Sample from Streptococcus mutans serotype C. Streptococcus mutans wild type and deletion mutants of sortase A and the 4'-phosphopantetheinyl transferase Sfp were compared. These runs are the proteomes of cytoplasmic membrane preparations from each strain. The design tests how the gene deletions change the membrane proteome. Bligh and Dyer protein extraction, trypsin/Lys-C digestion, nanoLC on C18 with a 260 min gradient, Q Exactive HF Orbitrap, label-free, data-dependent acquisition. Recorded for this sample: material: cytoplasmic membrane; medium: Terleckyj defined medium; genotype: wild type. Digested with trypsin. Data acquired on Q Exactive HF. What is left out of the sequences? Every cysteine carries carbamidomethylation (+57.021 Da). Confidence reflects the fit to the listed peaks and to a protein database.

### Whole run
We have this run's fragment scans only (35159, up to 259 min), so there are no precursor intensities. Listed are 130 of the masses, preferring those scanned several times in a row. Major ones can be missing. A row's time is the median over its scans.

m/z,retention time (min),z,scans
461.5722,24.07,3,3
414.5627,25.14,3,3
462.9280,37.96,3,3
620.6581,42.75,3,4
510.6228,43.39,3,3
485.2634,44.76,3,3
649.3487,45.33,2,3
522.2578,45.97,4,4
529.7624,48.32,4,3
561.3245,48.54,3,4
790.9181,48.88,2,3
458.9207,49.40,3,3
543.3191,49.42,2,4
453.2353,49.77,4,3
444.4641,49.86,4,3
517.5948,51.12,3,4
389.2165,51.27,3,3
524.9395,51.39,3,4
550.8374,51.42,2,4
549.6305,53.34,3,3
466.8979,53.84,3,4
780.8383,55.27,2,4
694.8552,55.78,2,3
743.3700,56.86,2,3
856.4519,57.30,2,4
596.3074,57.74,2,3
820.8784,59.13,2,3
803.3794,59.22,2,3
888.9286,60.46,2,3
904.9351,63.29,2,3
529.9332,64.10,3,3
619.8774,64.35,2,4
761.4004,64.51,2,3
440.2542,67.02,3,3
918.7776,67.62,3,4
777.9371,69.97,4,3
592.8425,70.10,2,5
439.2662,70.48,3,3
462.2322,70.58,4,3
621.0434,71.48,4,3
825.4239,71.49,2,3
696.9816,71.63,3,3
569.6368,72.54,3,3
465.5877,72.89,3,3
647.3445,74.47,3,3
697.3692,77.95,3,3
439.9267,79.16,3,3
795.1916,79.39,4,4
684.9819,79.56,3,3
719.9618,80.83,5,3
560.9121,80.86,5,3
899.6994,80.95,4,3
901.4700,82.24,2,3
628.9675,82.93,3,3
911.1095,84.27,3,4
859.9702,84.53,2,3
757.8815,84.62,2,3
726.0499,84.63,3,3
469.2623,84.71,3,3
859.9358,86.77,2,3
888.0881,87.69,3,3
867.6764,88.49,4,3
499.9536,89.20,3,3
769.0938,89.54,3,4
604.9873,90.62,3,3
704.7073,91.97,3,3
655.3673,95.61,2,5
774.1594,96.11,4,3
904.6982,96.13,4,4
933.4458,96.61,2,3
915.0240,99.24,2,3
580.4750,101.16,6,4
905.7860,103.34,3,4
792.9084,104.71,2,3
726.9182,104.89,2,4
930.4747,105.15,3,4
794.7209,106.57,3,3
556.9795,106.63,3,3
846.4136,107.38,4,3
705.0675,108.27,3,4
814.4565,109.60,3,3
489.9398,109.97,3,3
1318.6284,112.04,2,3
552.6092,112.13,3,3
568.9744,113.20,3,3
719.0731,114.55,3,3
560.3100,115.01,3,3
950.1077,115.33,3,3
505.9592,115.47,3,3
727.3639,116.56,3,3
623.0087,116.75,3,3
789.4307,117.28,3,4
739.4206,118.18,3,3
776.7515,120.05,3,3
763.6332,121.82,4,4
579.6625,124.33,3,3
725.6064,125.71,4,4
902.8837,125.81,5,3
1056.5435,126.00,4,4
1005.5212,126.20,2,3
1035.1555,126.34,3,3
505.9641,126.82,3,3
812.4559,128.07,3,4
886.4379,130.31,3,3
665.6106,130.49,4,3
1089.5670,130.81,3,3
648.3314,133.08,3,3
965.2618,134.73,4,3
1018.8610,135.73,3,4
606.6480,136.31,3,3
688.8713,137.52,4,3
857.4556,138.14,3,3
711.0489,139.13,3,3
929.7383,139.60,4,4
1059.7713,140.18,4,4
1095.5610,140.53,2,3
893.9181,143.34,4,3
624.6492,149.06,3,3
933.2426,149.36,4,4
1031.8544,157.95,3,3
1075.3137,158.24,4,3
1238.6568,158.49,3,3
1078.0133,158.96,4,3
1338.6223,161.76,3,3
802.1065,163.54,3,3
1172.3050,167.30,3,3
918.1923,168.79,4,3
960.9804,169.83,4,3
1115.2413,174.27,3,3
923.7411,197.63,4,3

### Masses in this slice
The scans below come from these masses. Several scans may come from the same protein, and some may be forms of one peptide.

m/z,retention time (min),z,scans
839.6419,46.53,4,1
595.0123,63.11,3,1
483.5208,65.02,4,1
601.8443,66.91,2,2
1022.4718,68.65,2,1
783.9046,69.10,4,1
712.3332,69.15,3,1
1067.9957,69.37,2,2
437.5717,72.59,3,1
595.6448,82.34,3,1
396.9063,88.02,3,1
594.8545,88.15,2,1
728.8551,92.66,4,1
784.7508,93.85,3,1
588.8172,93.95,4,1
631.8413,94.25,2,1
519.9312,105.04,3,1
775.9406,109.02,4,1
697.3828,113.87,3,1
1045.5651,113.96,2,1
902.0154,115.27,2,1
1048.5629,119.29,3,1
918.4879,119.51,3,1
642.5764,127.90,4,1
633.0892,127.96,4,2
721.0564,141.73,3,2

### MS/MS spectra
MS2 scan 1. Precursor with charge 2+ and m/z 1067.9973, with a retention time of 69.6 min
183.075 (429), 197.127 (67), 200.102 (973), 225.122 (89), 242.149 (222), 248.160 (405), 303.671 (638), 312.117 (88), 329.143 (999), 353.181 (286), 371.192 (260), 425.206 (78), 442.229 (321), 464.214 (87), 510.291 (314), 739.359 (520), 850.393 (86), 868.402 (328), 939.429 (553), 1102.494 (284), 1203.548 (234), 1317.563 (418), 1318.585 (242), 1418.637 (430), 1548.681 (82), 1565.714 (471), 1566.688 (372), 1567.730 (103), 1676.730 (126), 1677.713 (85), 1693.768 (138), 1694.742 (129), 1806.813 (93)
Sequences that fit:
1) AQELQFTNTYAEGGDYVTK (firm)
Source protein: Cell division protein FtsA (ftsA, A0AAX1JZP4)
Matched peaks:
* 248.160 = y2
* 510.291 = y4
* 739.359 = y7
* 868.402 = y8
* 1102.494 = y10
* 1203.548 = y11
* 1418.637 = y13
* 1565.714 = y14
* 1693.768 = y15
* 200.102 = b2
* 329.143 = b3
* 442.229 = b4
* 850.393 = y8-H2O
* 1548.681 = y14-NH3
* 1676.730 = y15-NH3
* 183.075 = b2-NH3
* 312.117 = b3-NH3
* 425.206 = b4-NH3
* 242.149 = internal LQ
* 353.181 = internal QEL-H2O
* 371.192 = internal QEL
* 464.214 = internal FTNT

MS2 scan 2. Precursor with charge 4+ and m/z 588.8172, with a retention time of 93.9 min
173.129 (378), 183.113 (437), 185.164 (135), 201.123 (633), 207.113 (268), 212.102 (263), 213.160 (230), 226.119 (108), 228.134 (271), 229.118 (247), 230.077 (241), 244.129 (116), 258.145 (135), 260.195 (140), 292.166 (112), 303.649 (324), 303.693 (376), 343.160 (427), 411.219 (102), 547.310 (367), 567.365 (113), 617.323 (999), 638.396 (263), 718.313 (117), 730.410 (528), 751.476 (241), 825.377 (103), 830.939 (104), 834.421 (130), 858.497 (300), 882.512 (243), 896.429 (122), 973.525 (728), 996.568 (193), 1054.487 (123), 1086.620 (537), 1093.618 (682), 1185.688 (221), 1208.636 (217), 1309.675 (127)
Sequences that fit:
1) ISAYKEEFQAVIDKIGNGLEK (good)
Source protein: ABC transporter ATP-binding protein (IGS65_001430, A0AAX1K469)
Matched peaks:
* 617.323 = y6
* 730.410 = y7
* 858.497 = y8
* 973.525 = y9
* 1086.620 = y10
* 1185.688 = y11
* 830.939 = y15++
* 201.123 = b2
* 258.145 = y2-H2O
* 183.113 = b2-H2O
* 173.129 = a2
* 185.164 = internal VI-CO
* 213.160 = internal VI
* 229.118 = internal ID
* 244.129 = internal DK
* 292.166 = internal YK

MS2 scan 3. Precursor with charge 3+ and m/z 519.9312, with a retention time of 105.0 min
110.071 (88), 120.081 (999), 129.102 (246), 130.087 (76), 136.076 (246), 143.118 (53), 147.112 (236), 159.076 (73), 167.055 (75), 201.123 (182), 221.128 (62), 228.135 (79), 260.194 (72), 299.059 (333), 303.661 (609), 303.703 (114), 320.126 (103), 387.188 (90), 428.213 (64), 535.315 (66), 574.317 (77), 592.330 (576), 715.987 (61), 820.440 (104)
Sequences that fit:
1) DGFFTGLDIGTSSIK (good)
Source protein: Cell division protein FtsA (ftsA, A0AAX1JZP4)
Matched peaks:
* 147.112 = y1
* 260.194 = y2
* 535.315 = y5
* 592.330 = y6
* 820.440 = y8
* 320.126 = b3
* 129.102 = y1-H2O
* 130.087 = y1-NH3
* 574.317 = y6-H2O
* 159.076 = internal TG
* 201.123 = internal SI
* 387.188 = internal TGLD
* 120.081 = immonium F

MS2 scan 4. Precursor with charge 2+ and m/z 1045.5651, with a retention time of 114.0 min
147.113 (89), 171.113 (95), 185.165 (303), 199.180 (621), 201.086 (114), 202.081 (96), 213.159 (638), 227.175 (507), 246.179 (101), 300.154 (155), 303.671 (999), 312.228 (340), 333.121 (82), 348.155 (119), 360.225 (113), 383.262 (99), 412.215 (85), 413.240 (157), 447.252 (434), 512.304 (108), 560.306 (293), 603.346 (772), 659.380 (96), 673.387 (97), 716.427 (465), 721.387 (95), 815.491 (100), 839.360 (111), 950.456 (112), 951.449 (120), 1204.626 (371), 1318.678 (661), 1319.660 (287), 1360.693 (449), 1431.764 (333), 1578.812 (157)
Sequences that fit:
1) VLVAEFINGSMNVIGVSNVK (firm)
Source protein: Cell division protein FtsA (ftsA, A0AAX1JZP4)
Matched peaks:
* 147.113 = y1
* 246.179 = y2
* 360.225 = y3
* 447.252 = y4
* 603.346 = y6
* 716.427 = y7
* 815.491 = y8
* 1204.626 = y12
* 1318.678 = y13
* 1431.764 = y14
* 1578.812 = y15
* 213.159 = b2
* 312.228 = b3
* 383.262 = b4
* 512.304 = b5
* 659.380 = b6
* 185.165 = a2
* 171.113 = internal VA
* 201.086 = internal AE
* 202.081 = internal SN
* 300.154 = internal VAE
* 333.121 = internal SMN
* 348.155 = internal AEF
* 413.240 = internal LVAE

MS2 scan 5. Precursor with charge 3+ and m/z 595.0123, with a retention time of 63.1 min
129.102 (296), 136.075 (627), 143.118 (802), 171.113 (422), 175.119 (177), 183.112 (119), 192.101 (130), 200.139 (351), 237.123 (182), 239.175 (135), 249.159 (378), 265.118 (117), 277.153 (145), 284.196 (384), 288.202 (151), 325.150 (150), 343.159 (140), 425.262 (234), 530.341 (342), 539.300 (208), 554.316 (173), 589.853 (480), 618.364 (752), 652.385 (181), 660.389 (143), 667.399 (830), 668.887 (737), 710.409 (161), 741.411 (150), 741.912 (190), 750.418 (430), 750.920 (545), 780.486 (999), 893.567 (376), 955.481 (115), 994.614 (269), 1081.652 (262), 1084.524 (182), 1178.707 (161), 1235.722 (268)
Sequences that fit:
1) GLIYTGPSTILHNLRK (firm)
Source protein: Cell division protein FtsA (ftsA, A0AAX1JZP4)
Matched peaks:
* 530.341 = y4
* 667.399 = y5
* 780.486 = y6
* 893.567 = y7
* 994.614 = y8
* 1081.652 = y9
* 1178.707 = y10
* 589.853 = y10++
* 1235.722 = y11
* 618.364 = y11++
* 668.887 = y12++
* 750.418 = y13++
* 171.113 = b2
* 284.196 = b3
* 129.102 = y1-H2O
* 200.139 = y3-NH3++
* 741.411 = y13-H2O++
* 741.912 = y13-NH3++
* 143.118 = a2
* 237.123 = internal YT-CO
* 249.159 = internal IY-CO
* 265.118 = internal YT
* 277.153 = internal IY
* 343.159 = internal TGPS
* 136.075 = immonium Y
* 750.920 = y13++ iso1

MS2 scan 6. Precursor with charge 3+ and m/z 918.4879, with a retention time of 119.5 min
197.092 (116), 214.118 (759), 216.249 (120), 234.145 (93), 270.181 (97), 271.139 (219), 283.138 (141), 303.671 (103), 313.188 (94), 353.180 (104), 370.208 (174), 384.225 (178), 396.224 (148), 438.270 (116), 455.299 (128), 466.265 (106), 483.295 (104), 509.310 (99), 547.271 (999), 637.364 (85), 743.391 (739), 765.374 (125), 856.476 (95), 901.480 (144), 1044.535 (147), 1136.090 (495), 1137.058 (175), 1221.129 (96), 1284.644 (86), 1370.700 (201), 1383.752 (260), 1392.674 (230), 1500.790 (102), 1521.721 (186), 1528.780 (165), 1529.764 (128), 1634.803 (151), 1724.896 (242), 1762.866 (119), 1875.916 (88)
Sequences that fit:
1) VNVGLPANLLQIEPTQGMIPVPSESK and a sodium ion in place of a proton (+21.982 Da), position not fixed by the fragments (good)
Source protein: Cell division protein FtsA (ftsA, A0AAX1JZP4)
Matched peaks:
* 234.145 = y2
* 547.271 = y5
* 743.391 = y7
* 856.476 = y8
* 1044.535 = y10
* 1370.700 = y13
* 1521.721 = y14
* 1634.803 = y15
* 1762.866 = y16
* 1136.090 = y21++
* 1221.129 = y23++
* 214.118 = b2
* 313.188 = b3
* 370.208 = b4
* 483.295 = b5
* 1383.752 = b13
* 197.092 = b2-NH3
* 353.180 = b4-NH3
* 466.265 = b5-NH3
* 455.299 = a5
* 270.181 = internal VGL
* 271.139 = internal NVG
* 283.138 = internal PAN
* 384.225 = internal NVGL
* 396.224 = internal LPAN
* 509.310 = internal PANLL
* 637.364 = internal PANLLQ

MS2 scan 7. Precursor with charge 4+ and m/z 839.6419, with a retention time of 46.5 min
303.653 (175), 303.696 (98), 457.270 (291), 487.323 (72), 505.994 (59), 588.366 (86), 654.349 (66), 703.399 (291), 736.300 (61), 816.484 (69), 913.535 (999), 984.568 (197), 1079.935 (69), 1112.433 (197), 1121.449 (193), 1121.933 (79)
Sequences that fit:
1) QTTEAHSESSQSSSHSNNEETLAPIDTGAVLK (tentative)
Source protein: DUF6287 domain-containing protein (Q53UB4), if the peptide is right
Matched peaks:
* 487.323 = y5
* 588.366 = y6
* 703.399 = y7
* 816.484 = y8
* 913.535 = y9
* 457.270 = y9++
* 984.568 = y10
* 1121.449 = b21-NH3++

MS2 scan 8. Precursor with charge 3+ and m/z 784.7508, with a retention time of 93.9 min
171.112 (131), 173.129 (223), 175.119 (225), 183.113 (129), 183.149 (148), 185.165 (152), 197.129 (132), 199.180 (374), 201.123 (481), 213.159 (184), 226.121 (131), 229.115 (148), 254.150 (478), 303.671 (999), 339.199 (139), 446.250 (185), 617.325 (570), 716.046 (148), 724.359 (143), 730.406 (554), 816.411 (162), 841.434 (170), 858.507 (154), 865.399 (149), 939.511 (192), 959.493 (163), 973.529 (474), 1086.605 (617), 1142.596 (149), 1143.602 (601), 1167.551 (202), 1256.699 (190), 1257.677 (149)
The same neutral mass as scan 2, at another charge and at about the same time. The peaks in common include scan 2's b2, y6, y7, y8, y9 and y10.
Sequences that fit:
1) ISAYKEEFQAVIDKIGNGLEK (good)
Source protein: ABC transporter ATP-binding protein (IGS65_001430, A0AAX1K469)
Matched peaks:
* 617.325 = y6
* 730.406 = y7
* 858.507 = y8
* 973.529 = y9
* 1086.605 = y10
* 1256.699 = y12
* 201.123 = b2
* 1167.551 = b10
* 183.113 = b2-H2O
* 254.150 = b3-H2O
* 173.129 = a2
* 171.112 = internal AV
* 185.165 = internal VI-CO
* 213.159 = internal VI
* 229.115 = internal ID

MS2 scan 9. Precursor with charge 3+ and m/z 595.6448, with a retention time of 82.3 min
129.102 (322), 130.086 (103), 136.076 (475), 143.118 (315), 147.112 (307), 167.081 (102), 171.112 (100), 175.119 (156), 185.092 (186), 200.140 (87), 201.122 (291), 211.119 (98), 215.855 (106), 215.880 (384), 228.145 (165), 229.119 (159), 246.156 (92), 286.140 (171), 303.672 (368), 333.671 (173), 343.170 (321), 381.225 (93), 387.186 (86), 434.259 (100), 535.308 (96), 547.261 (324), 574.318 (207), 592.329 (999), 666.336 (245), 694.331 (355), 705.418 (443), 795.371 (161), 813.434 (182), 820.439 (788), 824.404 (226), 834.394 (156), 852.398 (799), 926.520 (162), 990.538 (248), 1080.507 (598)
Relative to scan 3, the neutral mass is about 227.14 Da heavier. Shared peaks include that scan's y1, y5, y6 and y8. Shifted by that mass: that scan's b3 to 547.261 (b5 here).
Sequences that fit:
1) ARDGFFTGLDIGTSSIK (firm)
Source protein: Cell division protein FtsA (ftsA, A0AAX1JZP4)
Matched peaks:
* 147.112 = y1
* 434.259 = y4
* 535.308 = y5
* 592.329 = y6
* 705.418 = y7
* 820.439 = y8
* 990.538 = y10
* 228.145 = b2
* 343.170 = b3
* 547.261 = b5
* 694.331 = b6
* 795.371 = b7
* 852.398 = b8
* 1080.507 = b10
* 129.102 = y1-H2O
* 130.086 = y1-NH3
* 574.318 = y6-H2O
* 211.119 = b2-NH3
* 834.394 = b8-H2O
* 666.336 = a6
* 824.404 = a8
* 143.118 = internal GL-CO
* 171.112 = internal GL
* 201.122 = internal SI
* 229.119 = internal LD
* 286.140 = internal GLD
* 387.186 = internal TGLD

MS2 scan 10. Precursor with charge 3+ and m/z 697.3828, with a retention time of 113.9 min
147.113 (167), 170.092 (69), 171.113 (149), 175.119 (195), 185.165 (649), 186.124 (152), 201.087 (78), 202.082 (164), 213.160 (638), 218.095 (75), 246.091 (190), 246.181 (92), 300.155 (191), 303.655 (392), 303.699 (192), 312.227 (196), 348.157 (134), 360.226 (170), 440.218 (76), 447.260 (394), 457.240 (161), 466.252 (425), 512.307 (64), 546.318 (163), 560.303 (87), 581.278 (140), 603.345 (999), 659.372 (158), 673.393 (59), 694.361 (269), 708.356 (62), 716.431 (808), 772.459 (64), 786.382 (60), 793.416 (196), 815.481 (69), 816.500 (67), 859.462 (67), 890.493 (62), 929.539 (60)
Same neutral mass as scan 4, at another charge and at about the same time. Recurring here: scan 4's b5, b6, y1, y2, y3, y4, y6 and y7.
Sequences that fit:
1) VLVAEFINGSMNVIGVSNVK (firm)
Source protein: Cell division protein FtsA (ftsA, A0AAX1JZP4)
Matched peaks:
* 147.113 = y1
* 246.181 = y2
* 360.226 = y3
* 447.260 = y4
* 546.318 = y5
* 603.345 = y6
* 716.431 = y7
* 929.539 = y9
* 213.160 = b2
* 312.227 = b3
* 512.307 = b5
* 659.372 = b6
* 772.459 = b7
* 185.165 = a2
* 171.113 = internal VA
* 201.087 = internal AE
* 202.082 = internal SN
* 218.095 = internal MN-CO
* 246.091 = internal MN
* 300.155 = internal VAE
* 348.157 = internal AEF

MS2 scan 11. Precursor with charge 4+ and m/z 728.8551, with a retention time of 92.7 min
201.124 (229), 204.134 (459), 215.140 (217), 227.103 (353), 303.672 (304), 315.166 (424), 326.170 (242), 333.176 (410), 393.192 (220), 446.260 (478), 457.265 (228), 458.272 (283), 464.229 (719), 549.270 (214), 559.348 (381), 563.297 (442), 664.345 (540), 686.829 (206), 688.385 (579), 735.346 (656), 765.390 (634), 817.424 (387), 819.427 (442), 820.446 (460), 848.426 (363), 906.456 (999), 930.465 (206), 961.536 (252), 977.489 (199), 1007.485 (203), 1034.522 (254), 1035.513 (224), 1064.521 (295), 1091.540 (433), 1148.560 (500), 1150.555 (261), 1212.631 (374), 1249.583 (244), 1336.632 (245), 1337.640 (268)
Sequences that fit:
1) SVLNEGEREFGATVIDMGGGQTTVASMR (good)
Source protein: Cell division protein FtsA (ftsA, A0AAX1JZP4)
Matched peaks:
* 393.192 = y3
* 464.229 = y4
* 563.297 = y5
* 664.345 = y6
* 765.390 = y7
* 1007.485 = y10
* 1064.521 = y11
* 686.829 = b13-H2O++
Probable co-eluting peptide: ADKFSWISTGGGASMELLEGK (3+), giving y2 204.134, b3 315.166, y3 333.176, y4 446.260, b5 549.270, y5 559.348, y6 688.385, b6 735.346, y7 819.427, b7 848.426, y8 906.456, y10 1034.522, y11 1091.540, y12 1148.560, b11 1150.555

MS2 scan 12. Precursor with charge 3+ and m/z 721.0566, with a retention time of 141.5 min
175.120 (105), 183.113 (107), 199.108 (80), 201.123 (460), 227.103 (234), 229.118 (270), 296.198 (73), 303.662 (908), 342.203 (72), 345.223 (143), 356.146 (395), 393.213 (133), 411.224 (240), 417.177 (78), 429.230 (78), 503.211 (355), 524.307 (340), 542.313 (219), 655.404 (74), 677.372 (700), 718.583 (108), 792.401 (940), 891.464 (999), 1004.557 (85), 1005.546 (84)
Sequences that fit:
1) EVISLIPEEFIVDGFQGIR (firm)
Source protein: Cell division protein FtsA (ftsA, A0AAX1JZP4)
Matched peaks:
* 175.120 = y1
* 345.223 = y3
* 677.372 = y6
* 792.401 = y7
* 891.464 = y8
* 1004.557 = y9
* 229.118 = b2
* 342.203 = b3
* 429.230 = b4
* 542.313 = b5
* 655.404 = b6
* 411.224 = b4-H2O
* 524.307 = b5-H2O
* 201.123 = a2
* 199.108 = internal PE-CO
* 227.103 = internal PE
* 356.146 = internal PEE
* 503.211 = internal PEEF

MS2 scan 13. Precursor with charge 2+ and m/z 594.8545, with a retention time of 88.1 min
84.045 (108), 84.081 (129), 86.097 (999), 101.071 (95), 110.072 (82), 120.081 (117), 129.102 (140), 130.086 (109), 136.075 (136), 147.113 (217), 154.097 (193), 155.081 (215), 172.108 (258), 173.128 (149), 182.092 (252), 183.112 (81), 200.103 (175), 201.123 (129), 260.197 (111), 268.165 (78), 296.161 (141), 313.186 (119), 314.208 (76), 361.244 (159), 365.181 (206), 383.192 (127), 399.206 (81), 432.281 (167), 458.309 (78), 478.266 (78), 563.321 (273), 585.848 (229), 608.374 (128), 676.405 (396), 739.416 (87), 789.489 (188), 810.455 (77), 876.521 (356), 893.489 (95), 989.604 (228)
Sequences that fit:
1) QALSLLMATIK (firm)
Source protein: ABC transporter ATP-binding protein (IGS65_001430, A0AAX1K469)
Matched peaks:
* 147.113 = y1
* 260.197 = y2
* 361.244 = y3
* 432.281 = y4
* 563.321 = y5
* 676.405 = y6
* 789.489 = y7
* 876.521 = y8
* 989.604 = y9
* 200.103 = b2
* 313.186 = b3
* 129.102 = y1-H2O
* 130.086 = y1-NH3
* 182.092 = b2-H2O
* 296.161 = b3-NH3
* 383.192 = b4-NH3
* 608.374 = b6-H2O
* 739.416 = b7-H2O
* 810.455 = b8-H2O
* 101.071 = a1
* 172.108 = a2
* 585.848 = prec-H2O++
* 173.128 = internal LS-CO
* 183.112 = internal LS-H2O
* 201.123 = internal LS
* 314.208 = internal LSL
* 84.045 = immonium Q-NH3
* 84.081 = immonium K-NH3
* 86.097 = immonium L/I

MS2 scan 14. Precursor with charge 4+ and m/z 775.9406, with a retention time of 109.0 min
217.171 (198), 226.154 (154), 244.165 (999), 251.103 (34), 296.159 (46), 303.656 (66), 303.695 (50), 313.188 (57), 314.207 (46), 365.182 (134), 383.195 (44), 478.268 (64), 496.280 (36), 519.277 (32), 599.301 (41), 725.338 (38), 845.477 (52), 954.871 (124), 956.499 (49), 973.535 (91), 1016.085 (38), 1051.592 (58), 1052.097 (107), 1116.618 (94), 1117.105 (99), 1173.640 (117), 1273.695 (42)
Sequences that fit:
1) QALSLLMATIKRPELLLLDEHTAALDPK (tentative)
Source protein: ABC transporter ATP-binding protein (IGS65_001430, A0AAX1K469), if the peptide is right
Matched peaks:
* 244.165 = y2
* 313.188 = b3
* 226.154 = y2-H2O
* 296.159 = b3-NH3
* 383.195 = b4-NH3
* 496.280 = b5-NH3
* 1052.097 = b19-NH3++
* 1116.618 = b20-NH3++
* 314.207 = internal LSL

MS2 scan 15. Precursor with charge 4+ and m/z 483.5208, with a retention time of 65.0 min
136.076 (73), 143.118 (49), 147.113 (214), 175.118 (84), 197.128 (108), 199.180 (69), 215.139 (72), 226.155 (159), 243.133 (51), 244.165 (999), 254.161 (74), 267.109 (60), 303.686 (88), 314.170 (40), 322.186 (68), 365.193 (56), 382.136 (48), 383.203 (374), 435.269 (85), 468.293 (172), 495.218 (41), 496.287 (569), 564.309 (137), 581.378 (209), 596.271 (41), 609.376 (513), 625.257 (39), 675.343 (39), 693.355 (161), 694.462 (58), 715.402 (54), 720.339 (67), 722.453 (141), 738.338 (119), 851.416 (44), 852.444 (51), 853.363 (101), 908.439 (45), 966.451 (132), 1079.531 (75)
Sequences that fit:
1) RPELLLLDEHTAALDPK (firm)
Source protein: ABC transporter ATP-binding protein (IGS65_001430, A0AAX1K469)
Matched peaks:
* 147.113 = y1
* 244.165 = y2
* 715.402 = y7
* 852.444 = y8
* 254.161 = b2
* 383.203 = b3
* 496.287 = b4
* 609.376 = b5
* 722.453 = b6
* 226.155 = y2-H2O
* 365.193 = b3-H2O
* 468.293 = a4
* 581.378 = a5
* 694.462 = a6
* 267.109 = internal EH
* 382.136 = internal DEH
* 495.218 = internal LDEH
Probable co-eluting peptide: ELAVQSQEELFR (3+), giving y1 175.118, b2 243.133, b3 314.170, y2 322.186, y3 435.269, y4 564.309, y5 693.355, y7 908.439

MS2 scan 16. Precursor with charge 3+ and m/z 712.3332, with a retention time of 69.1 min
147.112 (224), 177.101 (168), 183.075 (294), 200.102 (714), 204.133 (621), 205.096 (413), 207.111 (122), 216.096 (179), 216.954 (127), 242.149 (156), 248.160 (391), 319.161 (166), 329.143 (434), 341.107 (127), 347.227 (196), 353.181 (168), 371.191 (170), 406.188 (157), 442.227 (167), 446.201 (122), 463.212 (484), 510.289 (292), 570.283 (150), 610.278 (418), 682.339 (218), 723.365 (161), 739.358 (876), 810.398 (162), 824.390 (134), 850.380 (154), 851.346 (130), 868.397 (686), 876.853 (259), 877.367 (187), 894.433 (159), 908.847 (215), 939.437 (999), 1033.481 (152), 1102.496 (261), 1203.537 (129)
Same neutral mass as scan 1, in a different charge state and at about the same time. The peaks in common include that scan's b3, b4, y2, y4, y7, y8, y10 and y11.
Sequences that fit:
1) AQELQFTNTYAEGGDYVTK (firm)
Source protein: Cell division protein FtsA (ftsA, A0AAX1JZP4)
Matched peaks:
* 147.112 = y1
* 248.160 = y2
* 347.227 = y3
* 510.289 = y4
* 682.339 = y6
* 739.358 = y7
* 868.397 = y8
* 939.437 = y9
* 1102.496 = y10
* 1203.537 = y11
* 200.102 = b2
* 329.143 = b3
* 442.227 = b4
* 570.283 = b5
* 1033.481 = b9
* 850.380 = y8-H2O
* 183.075 = b2-NH3
* 216.096 = internal TN
* 242.149 = internal LQ
* 353.181 = internal QEL-H2O
* 371.191 = internal QEL

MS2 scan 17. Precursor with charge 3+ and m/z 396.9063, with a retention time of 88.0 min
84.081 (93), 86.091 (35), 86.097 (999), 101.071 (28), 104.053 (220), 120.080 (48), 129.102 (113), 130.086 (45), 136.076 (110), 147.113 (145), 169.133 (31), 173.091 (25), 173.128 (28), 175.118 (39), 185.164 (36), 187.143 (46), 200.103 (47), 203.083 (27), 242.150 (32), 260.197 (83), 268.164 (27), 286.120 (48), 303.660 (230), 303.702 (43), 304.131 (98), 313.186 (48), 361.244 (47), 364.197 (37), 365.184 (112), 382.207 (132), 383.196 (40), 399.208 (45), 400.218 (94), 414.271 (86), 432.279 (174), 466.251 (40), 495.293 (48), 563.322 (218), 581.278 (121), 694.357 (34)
The same neutral mass as scan 13, in a different charge state and at about the same time. Shared peaks include scan 13's b2, b3, y1, y2, y3, y4 and y5.
Sequences that fit:
1) QALSLLMATIK (firm)
Source protein: ABC transporter ATP-binding protein (IGS65_001430, A0AAX1K469)
Matched peaks:
* 147.113 = y1
* 260.197 = y2
* 361.244 = y3
* 432.279 = y4
* 563.322 = y5
* 200.103 = b2
* 313.186 = b3
* 400.218 = b4
* 129.102 = y1-H2O
* 130.086 = y1-NH3
* 414.271 = y4-H2O
* 382.207 = b4-H2O
* 383.196 = b4-NH3
* 495.293 = b5-H2O
* 101.071 = a1
* 173.091 = internal AT
* 203.083 = internal MA
* 286.120 = internal MAT-H2O
* 304.131 = internal MAT
* 84.081 = immonium K-NH3
* 86.097 = immonium L/I
* 104.053 = immonium M

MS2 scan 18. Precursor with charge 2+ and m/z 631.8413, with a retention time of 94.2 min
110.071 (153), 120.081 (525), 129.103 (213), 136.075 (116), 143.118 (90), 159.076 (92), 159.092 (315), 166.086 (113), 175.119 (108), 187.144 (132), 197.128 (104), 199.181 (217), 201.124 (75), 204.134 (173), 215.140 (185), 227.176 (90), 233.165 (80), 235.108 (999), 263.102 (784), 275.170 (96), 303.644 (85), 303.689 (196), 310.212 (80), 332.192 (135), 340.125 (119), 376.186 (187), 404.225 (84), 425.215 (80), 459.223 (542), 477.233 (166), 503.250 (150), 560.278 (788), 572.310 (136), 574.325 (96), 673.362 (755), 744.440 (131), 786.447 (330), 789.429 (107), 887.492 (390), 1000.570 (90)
Sequences that fit:
1) DFLTILGGNGAGK (firm)
Source protein: ABC transporter ATP-binding protein (IGS65_001430, A0AAX1K469)
Matched peaks:
* 204.134 = y2
* 275.170 = y3
* 332.192 = y4
* 560.278 = y7
* 673.362 = y8
* 786.447 = y9
* 887.492 = y10
* 1000.570 = y11
* 574.325 = y12++
* 263.102 = b2
* 376.186 = b3
* 477.233 = b4
* 129.103 = y1-H2O
* 459.223 = b4-H2O
* 572.310 = b5-H2O
* 235.108 = a2
* 187.144 = internal LT-CO
* 197.128 = internal LT-H2O
* 199.181 = internal IL-CO
* 215.140 = internal LT
* 227.176 = internal IL
* 120.081 = immonium F

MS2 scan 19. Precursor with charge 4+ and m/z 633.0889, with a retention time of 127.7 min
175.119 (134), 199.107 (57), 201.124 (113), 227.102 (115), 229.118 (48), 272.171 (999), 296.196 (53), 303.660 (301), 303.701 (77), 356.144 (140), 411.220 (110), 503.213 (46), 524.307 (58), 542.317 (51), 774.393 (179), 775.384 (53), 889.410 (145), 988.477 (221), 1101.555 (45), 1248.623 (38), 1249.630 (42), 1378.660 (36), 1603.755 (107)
Relative to scan 12, this peptide measures about 368.18 Da heavier. Recurring here: that scan's b2, b5 and y1.
Sequences that fit:
1) EVISLIPEEFIVDGFQGIRDPR (tentative)
Source protein: Cell division protein FtsA (ftsA, A0AAX1JZP4), if the peptide is right
Matched peaks:
* 175.119 = y1
* 272.171 = y2
* 229.118 = b2
* 542.317 = b5
* 411.220 = b4-H2O
* 524.307 = b5-H2O
* 201.124 = a2
* 199.107 = internal PE-CO
* 227.102 = internal PE
* 356.144 = internal PEE
* 503.213 = internal PEEF

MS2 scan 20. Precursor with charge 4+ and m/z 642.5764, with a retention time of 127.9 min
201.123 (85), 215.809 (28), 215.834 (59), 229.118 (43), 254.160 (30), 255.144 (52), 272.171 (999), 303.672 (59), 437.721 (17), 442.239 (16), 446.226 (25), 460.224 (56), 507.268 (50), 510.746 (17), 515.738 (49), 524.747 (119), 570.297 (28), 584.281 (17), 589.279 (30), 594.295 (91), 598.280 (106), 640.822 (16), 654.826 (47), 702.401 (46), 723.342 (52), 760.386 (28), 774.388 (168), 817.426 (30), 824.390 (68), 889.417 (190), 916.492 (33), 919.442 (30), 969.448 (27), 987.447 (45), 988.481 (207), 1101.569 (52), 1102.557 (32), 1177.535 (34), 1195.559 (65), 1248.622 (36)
Sequences that fit:
1) EVISLIPEEFIVDGFQGIRDPR with a calcium ion in place of two protons (+37.947 Da) (unlocalised) (tentative)
Source protein: Cell division protein FtsA (ftsA, A0AAX1JZP4), if the peptide is right
Matched peaks:
* 272.171 = y2
* 507.268 = y13+++
* 229.118 = b2
* 919.442 = b8
* 1195.559 = b10
* 254.160 = y2-H2O
* 255.144 = y2-NH3
* 1177.535 = b10-H2O
* 201.123 = a2
* 442.239 = internal GIRD

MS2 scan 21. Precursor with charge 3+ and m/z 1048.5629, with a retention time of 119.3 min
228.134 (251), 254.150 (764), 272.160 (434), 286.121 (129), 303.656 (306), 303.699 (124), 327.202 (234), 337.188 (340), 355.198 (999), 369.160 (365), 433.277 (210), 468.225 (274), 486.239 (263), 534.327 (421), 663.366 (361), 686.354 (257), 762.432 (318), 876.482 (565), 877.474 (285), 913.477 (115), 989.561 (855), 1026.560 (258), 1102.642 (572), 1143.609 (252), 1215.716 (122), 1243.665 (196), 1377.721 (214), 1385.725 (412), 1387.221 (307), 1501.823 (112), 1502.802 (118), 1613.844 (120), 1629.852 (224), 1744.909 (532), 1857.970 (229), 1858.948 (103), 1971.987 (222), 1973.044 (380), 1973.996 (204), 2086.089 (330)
Sequences that fit:
1) GLTTPGMTVSLLN[Deamidated]IDQDGNLLLNVETGTKK (tentative)
2) GLTTPGMTVSLLNIDQDGNLLLNVETGTKK picked at isotope +1 (speculative)
3) GLTTPGMTVSLLNIDQDGN[Deamidated]LLLNVETGTKK (speculative)
Source protein: DUF6287 domain-containing protein (Q53UB4)
Matched peaks (first sequence):
* 433.277 = y4
* 534.327 = y5
* 663.366 = y6
* 762.432 = y7
* 876.482 = y8
* 989.561 = y9
* 1102.642 = y10
* 1215.716 = y11
* 1501.823 = y14
* 1629.852 = y15
* 1744.909 = y16
* 1857.970 = y17
* 1973.044 = y18
* 2086.089 = y19
* 1143.609 = y21++
* 1243.665 = y23++
* 272.160 = b3
* 1377.721 = y26-NH3++
* 254.150 = b3-H2O
* 355.198 = b4-H2O
* 228.134 = internal NL
* 286.121 = internal PGM
* 327.202 = internal LNV
* 486.239 = internal PGMTV

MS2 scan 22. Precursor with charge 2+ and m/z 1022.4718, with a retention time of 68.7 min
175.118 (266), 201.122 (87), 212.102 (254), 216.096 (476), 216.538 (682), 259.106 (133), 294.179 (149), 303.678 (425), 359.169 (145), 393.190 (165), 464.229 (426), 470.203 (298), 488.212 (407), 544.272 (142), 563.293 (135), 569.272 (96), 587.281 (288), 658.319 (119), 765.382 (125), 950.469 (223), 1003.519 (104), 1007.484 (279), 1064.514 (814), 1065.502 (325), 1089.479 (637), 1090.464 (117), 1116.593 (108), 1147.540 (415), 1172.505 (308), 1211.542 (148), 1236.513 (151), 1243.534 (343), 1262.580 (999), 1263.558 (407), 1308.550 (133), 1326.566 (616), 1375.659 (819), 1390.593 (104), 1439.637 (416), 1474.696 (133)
Relative to scan 11, the neutral mass is about 868.46 Da lighter. Recurring here: that scan's y3, y4, y5, y7, y10 and y11.
Sequences that fit:
1) EFGATVIDM[Oxidation]GGGQTTVASMR (good)
Source protein: Cell division protein FtsA (ftsA, A0AAX1JZP4)
Matched peaks:
* 175.118 = y1
* 393.190 = y3
* 464.229 = y4
* 563.293 = y5
* 765.382 = y7
* 950.469 = y9
* 1007.484 = y10
* 1064.514 = y11
* 1211.542 = y12
* 1326.566 = y13
* 1439.637 = y14
* 1147.540 = y12-CH4SO
* 1308.550 = y13-H2O
* 1375.659 = y14-CH4SO
* 259.106 = b2-H2O
* 488.212 = b5-H2O
* 587.281 = b6-H2O
Probable co-eluting peptide: TNMDEFAM[Oxidation]GGSTENSYFK (2+), giving b2 216.096, y2 294.179, y4 544.272, y5 658.319, y10 1089.479, y11 1236.513

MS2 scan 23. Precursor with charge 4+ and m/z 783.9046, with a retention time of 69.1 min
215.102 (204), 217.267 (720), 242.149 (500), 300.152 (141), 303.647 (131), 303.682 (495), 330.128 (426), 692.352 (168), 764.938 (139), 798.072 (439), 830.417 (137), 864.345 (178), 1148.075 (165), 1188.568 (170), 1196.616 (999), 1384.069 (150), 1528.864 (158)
Sequences that fit:
1) GAIADVDVPDAEQEGHPVKVFKDENLALR (tentative)
Source protein: Hemerythrin-like domain-containing protein (SMU_1151c, Q8DU08), if the peptide is right
Matched peaks:
* 830.417 = y7
* 1528.864 = y13
* 764.938 = y13++
* 1148.075 = y20++
* 1196.616 = y21++
* 798.072 = y21+++
* 242.149 = b3
* 215.102 = internal DV
* 300.152 = internal IAD
* 330.128 = internal DVD

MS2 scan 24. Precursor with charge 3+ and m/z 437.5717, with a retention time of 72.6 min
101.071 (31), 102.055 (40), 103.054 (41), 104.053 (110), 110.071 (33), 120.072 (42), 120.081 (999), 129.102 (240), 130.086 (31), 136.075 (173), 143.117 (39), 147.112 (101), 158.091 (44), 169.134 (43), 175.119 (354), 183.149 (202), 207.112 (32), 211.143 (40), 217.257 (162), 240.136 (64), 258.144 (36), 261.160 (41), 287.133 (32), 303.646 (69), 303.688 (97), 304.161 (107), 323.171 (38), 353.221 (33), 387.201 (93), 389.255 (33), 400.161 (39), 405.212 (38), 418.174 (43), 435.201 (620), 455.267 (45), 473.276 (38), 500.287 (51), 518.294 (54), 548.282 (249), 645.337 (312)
Sequences that fit:
1) EKLFFPIMER picked at isotope +1 (firm)
Source protein: Hemerythrin-like domain-containing protein (SMU_1151c, Q8DU08)
Matched peaks:
* 175.119 = y1
* 304.161 = y2
* 435.201 = y3
* 548.282 = y4
* 645.337 = y5
* 323.171 = y5++
* 258.144 = b2
* 518.294 = b4
* 158.091 = y1-NH3
* 287.133 = y2-NH3
* 418.174 = y3-NH3
* 240.136 = b2-H2O
* 353.221 = b3-H2O
* 500.287 = b4-H2O
* 102.055 = a1
* 183.149 = internal PI-CO
* 211.143 = internal PI
* 261.160 = internal LF
* 389.255 = internal KLF
* 104.053 = immonium M
* 120.081 = immonium F

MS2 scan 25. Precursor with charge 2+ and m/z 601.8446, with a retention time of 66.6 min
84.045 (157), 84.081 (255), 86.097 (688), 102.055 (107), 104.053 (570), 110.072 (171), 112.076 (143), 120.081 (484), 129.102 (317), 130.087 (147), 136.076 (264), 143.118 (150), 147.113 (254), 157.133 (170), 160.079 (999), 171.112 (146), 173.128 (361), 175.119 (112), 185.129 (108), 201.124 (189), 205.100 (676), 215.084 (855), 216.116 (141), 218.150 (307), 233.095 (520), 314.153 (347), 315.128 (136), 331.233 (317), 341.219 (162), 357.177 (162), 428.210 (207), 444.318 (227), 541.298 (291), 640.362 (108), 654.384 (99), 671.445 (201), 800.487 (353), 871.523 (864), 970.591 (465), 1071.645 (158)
Sequences that fit:
1) MTVAENLLIAK (firm)
Source protein: ABC transporter ATP-binding protein (IGS65_001430, A0AAX1K469)
Matched peaks:
* 147.113 = y1
* 218.150 = y2
* 331.233 = y3
* 444.318 = y4
* 671.445 = y6
* 800.487 = y7
* 871.523 = y8
* 970.591 = y9
* 1071.645 = y10
* 233.095 = b2
* 129.102 = y1-H2O
* 130.087 = y1-NH3
* 201.124 = y2-NH3
* 215.084 = b2-H2O
* 314.153 = b3-H2O
* 205.100 = a2
* 143.118 = internal VA-CO
* 157.133 = internal IA-CO
* 171.112 = internal VA
* 185.129 = internal IA
* 315.128 = internal AEN
* 341.219 = internal NLL
* 357.177 = internal ENL
* 84.045 = immonium E-H2O
* 84.081 = immonium K-NH3
* 86.097 = immonium L/I
* 102.055 = immonium E
* 104.053 = immonium M

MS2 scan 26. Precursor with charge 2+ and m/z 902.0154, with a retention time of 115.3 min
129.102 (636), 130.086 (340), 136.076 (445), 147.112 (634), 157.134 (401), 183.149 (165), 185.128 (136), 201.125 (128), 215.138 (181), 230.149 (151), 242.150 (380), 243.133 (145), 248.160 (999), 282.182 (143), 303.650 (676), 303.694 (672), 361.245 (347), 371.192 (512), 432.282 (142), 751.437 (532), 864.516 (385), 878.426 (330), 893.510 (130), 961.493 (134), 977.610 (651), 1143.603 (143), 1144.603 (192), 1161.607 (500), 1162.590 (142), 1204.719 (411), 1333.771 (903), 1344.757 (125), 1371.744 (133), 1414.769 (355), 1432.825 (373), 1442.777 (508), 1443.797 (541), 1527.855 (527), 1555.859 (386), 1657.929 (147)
Sequences that fit: unidentified

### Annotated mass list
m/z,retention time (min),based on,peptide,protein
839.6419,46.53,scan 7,QTTEAHSESSQSSSHSNNEETLAPIDTGAVLK (uncertain),"DUF6287 domain-containing protein (Q53UB4), if the peptide is right"
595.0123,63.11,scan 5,GLIYTGPSTILHNLRK,ftsA
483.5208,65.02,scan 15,RPELLLLDEHTAALDPK,ABC transporter ATP-binding protein (A0AAX1K469)
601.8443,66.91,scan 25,MTVAENLLIAK,ABC transporter ATP-binding protein (A0AAX1K469)
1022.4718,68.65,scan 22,EFGATVIDM[Oxidation]GGGQTTVASMR,ftsA
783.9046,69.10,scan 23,GAIADVDVPDAEQEGHPVKVFKDENLALR (uncertain),"Hemerythrin-like domain-containing protein (Q8DU08), if the peptide is right"
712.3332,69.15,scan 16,AQELQFTNTYAEGGDYVTK,ftsA
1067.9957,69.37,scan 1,AQELQFTNTYAEGGDYVTK,ftsA
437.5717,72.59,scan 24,EKLFFPIMER picked at isotope +1,Hemerythrin-like domain-containing protein (Q8DU08)
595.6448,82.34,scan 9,ARDGFFTGLDIGTSSIK,ftsA
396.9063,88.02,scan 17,QALSLLMATIK,ABC transporter ATP-binding protein (A0AAX1K469)
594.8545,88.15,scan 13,QALSLLMATIK,ABC transporter ATP-binding protein (A0AAX1K469)
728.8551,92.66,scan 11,SVLNEGEREFGATVIDMGGGQTTVASMR,ftsA
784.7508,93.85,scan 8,ISAYKEEFQAVIDKIGNGLEK,ABC transporter ATP-binding protein (A0AAX1K469)
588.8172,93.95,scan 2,ISAYKEEFQAVIDKIGNGLEK,ABC transporter ATP-binding protein (A0AAX1K469)
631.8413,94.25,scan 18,DFLTILGGNGAGK,ABC transporter ATP-binding protein (A0AAX1K469)
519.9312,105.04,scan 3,DGFFTGLDIGTSSIK,ftsA
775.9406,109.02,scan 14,QALSLLMATIKRPELLLLDEHTAALDPK (uncertain),"ABC transporter ATP-binding protein (A0AAX1K469), if the peptide is right"
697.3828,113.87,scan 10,VLVAEFINGSMNVIGVSNVK,ftsA
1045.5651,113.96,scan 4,VLVAEFINGSMNVIGVSNVK,ftsA
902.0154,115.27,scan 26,unassigned,-
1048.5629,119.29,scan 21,GLTTPGMTVSLLN[Deamidated]IDQDGNLLLNVETGTKK (modification uncertain),DUF6287 domain-containing protein (Q53UB4)
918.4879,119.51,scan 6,"VNVGLPANLLQIEPTQGMIPVPSESK plus a sodium ion in place of a proton (+21.982 Da), site not determined",ftsA
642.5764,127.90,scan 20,"EVISLIPEEFIVDGFQGIRDPR and a calcium ion in place of two protons (+37.947 Da), position not fixed by the fragments (only a guess)","ftsA, if the peptide is right"
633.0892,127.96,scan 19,EVISLIPEEFIVDGFQGIRDPR (uncertain),"ftsA, if the peptide is right"
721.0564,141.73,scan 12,EVISLIPEEFIVDGFQGIR,ftsA

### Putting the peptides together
- Scans 1, 3, 4, 5, 6, 9, 10, 11, 12, 16 and 22: 9 peptides of Cell division protein FtsA (ftsA, A0AAX1JZP4). These scans cover residues 2-38, 75-100, 124-142, 156-171 and 193-239 of its 453 residues. Scans 19 and 20 may belong here too.
- Scans 2, 8, 13, 15, 17, 18 and 25: 5 peptides of ABC transporter ATP-binding protein (IGS65_001430, A0AAX1K469). These scans cover residues 36-48, 100-110, 123-143 and 158-185 of its 252 residues. Scan 14 may belong here too.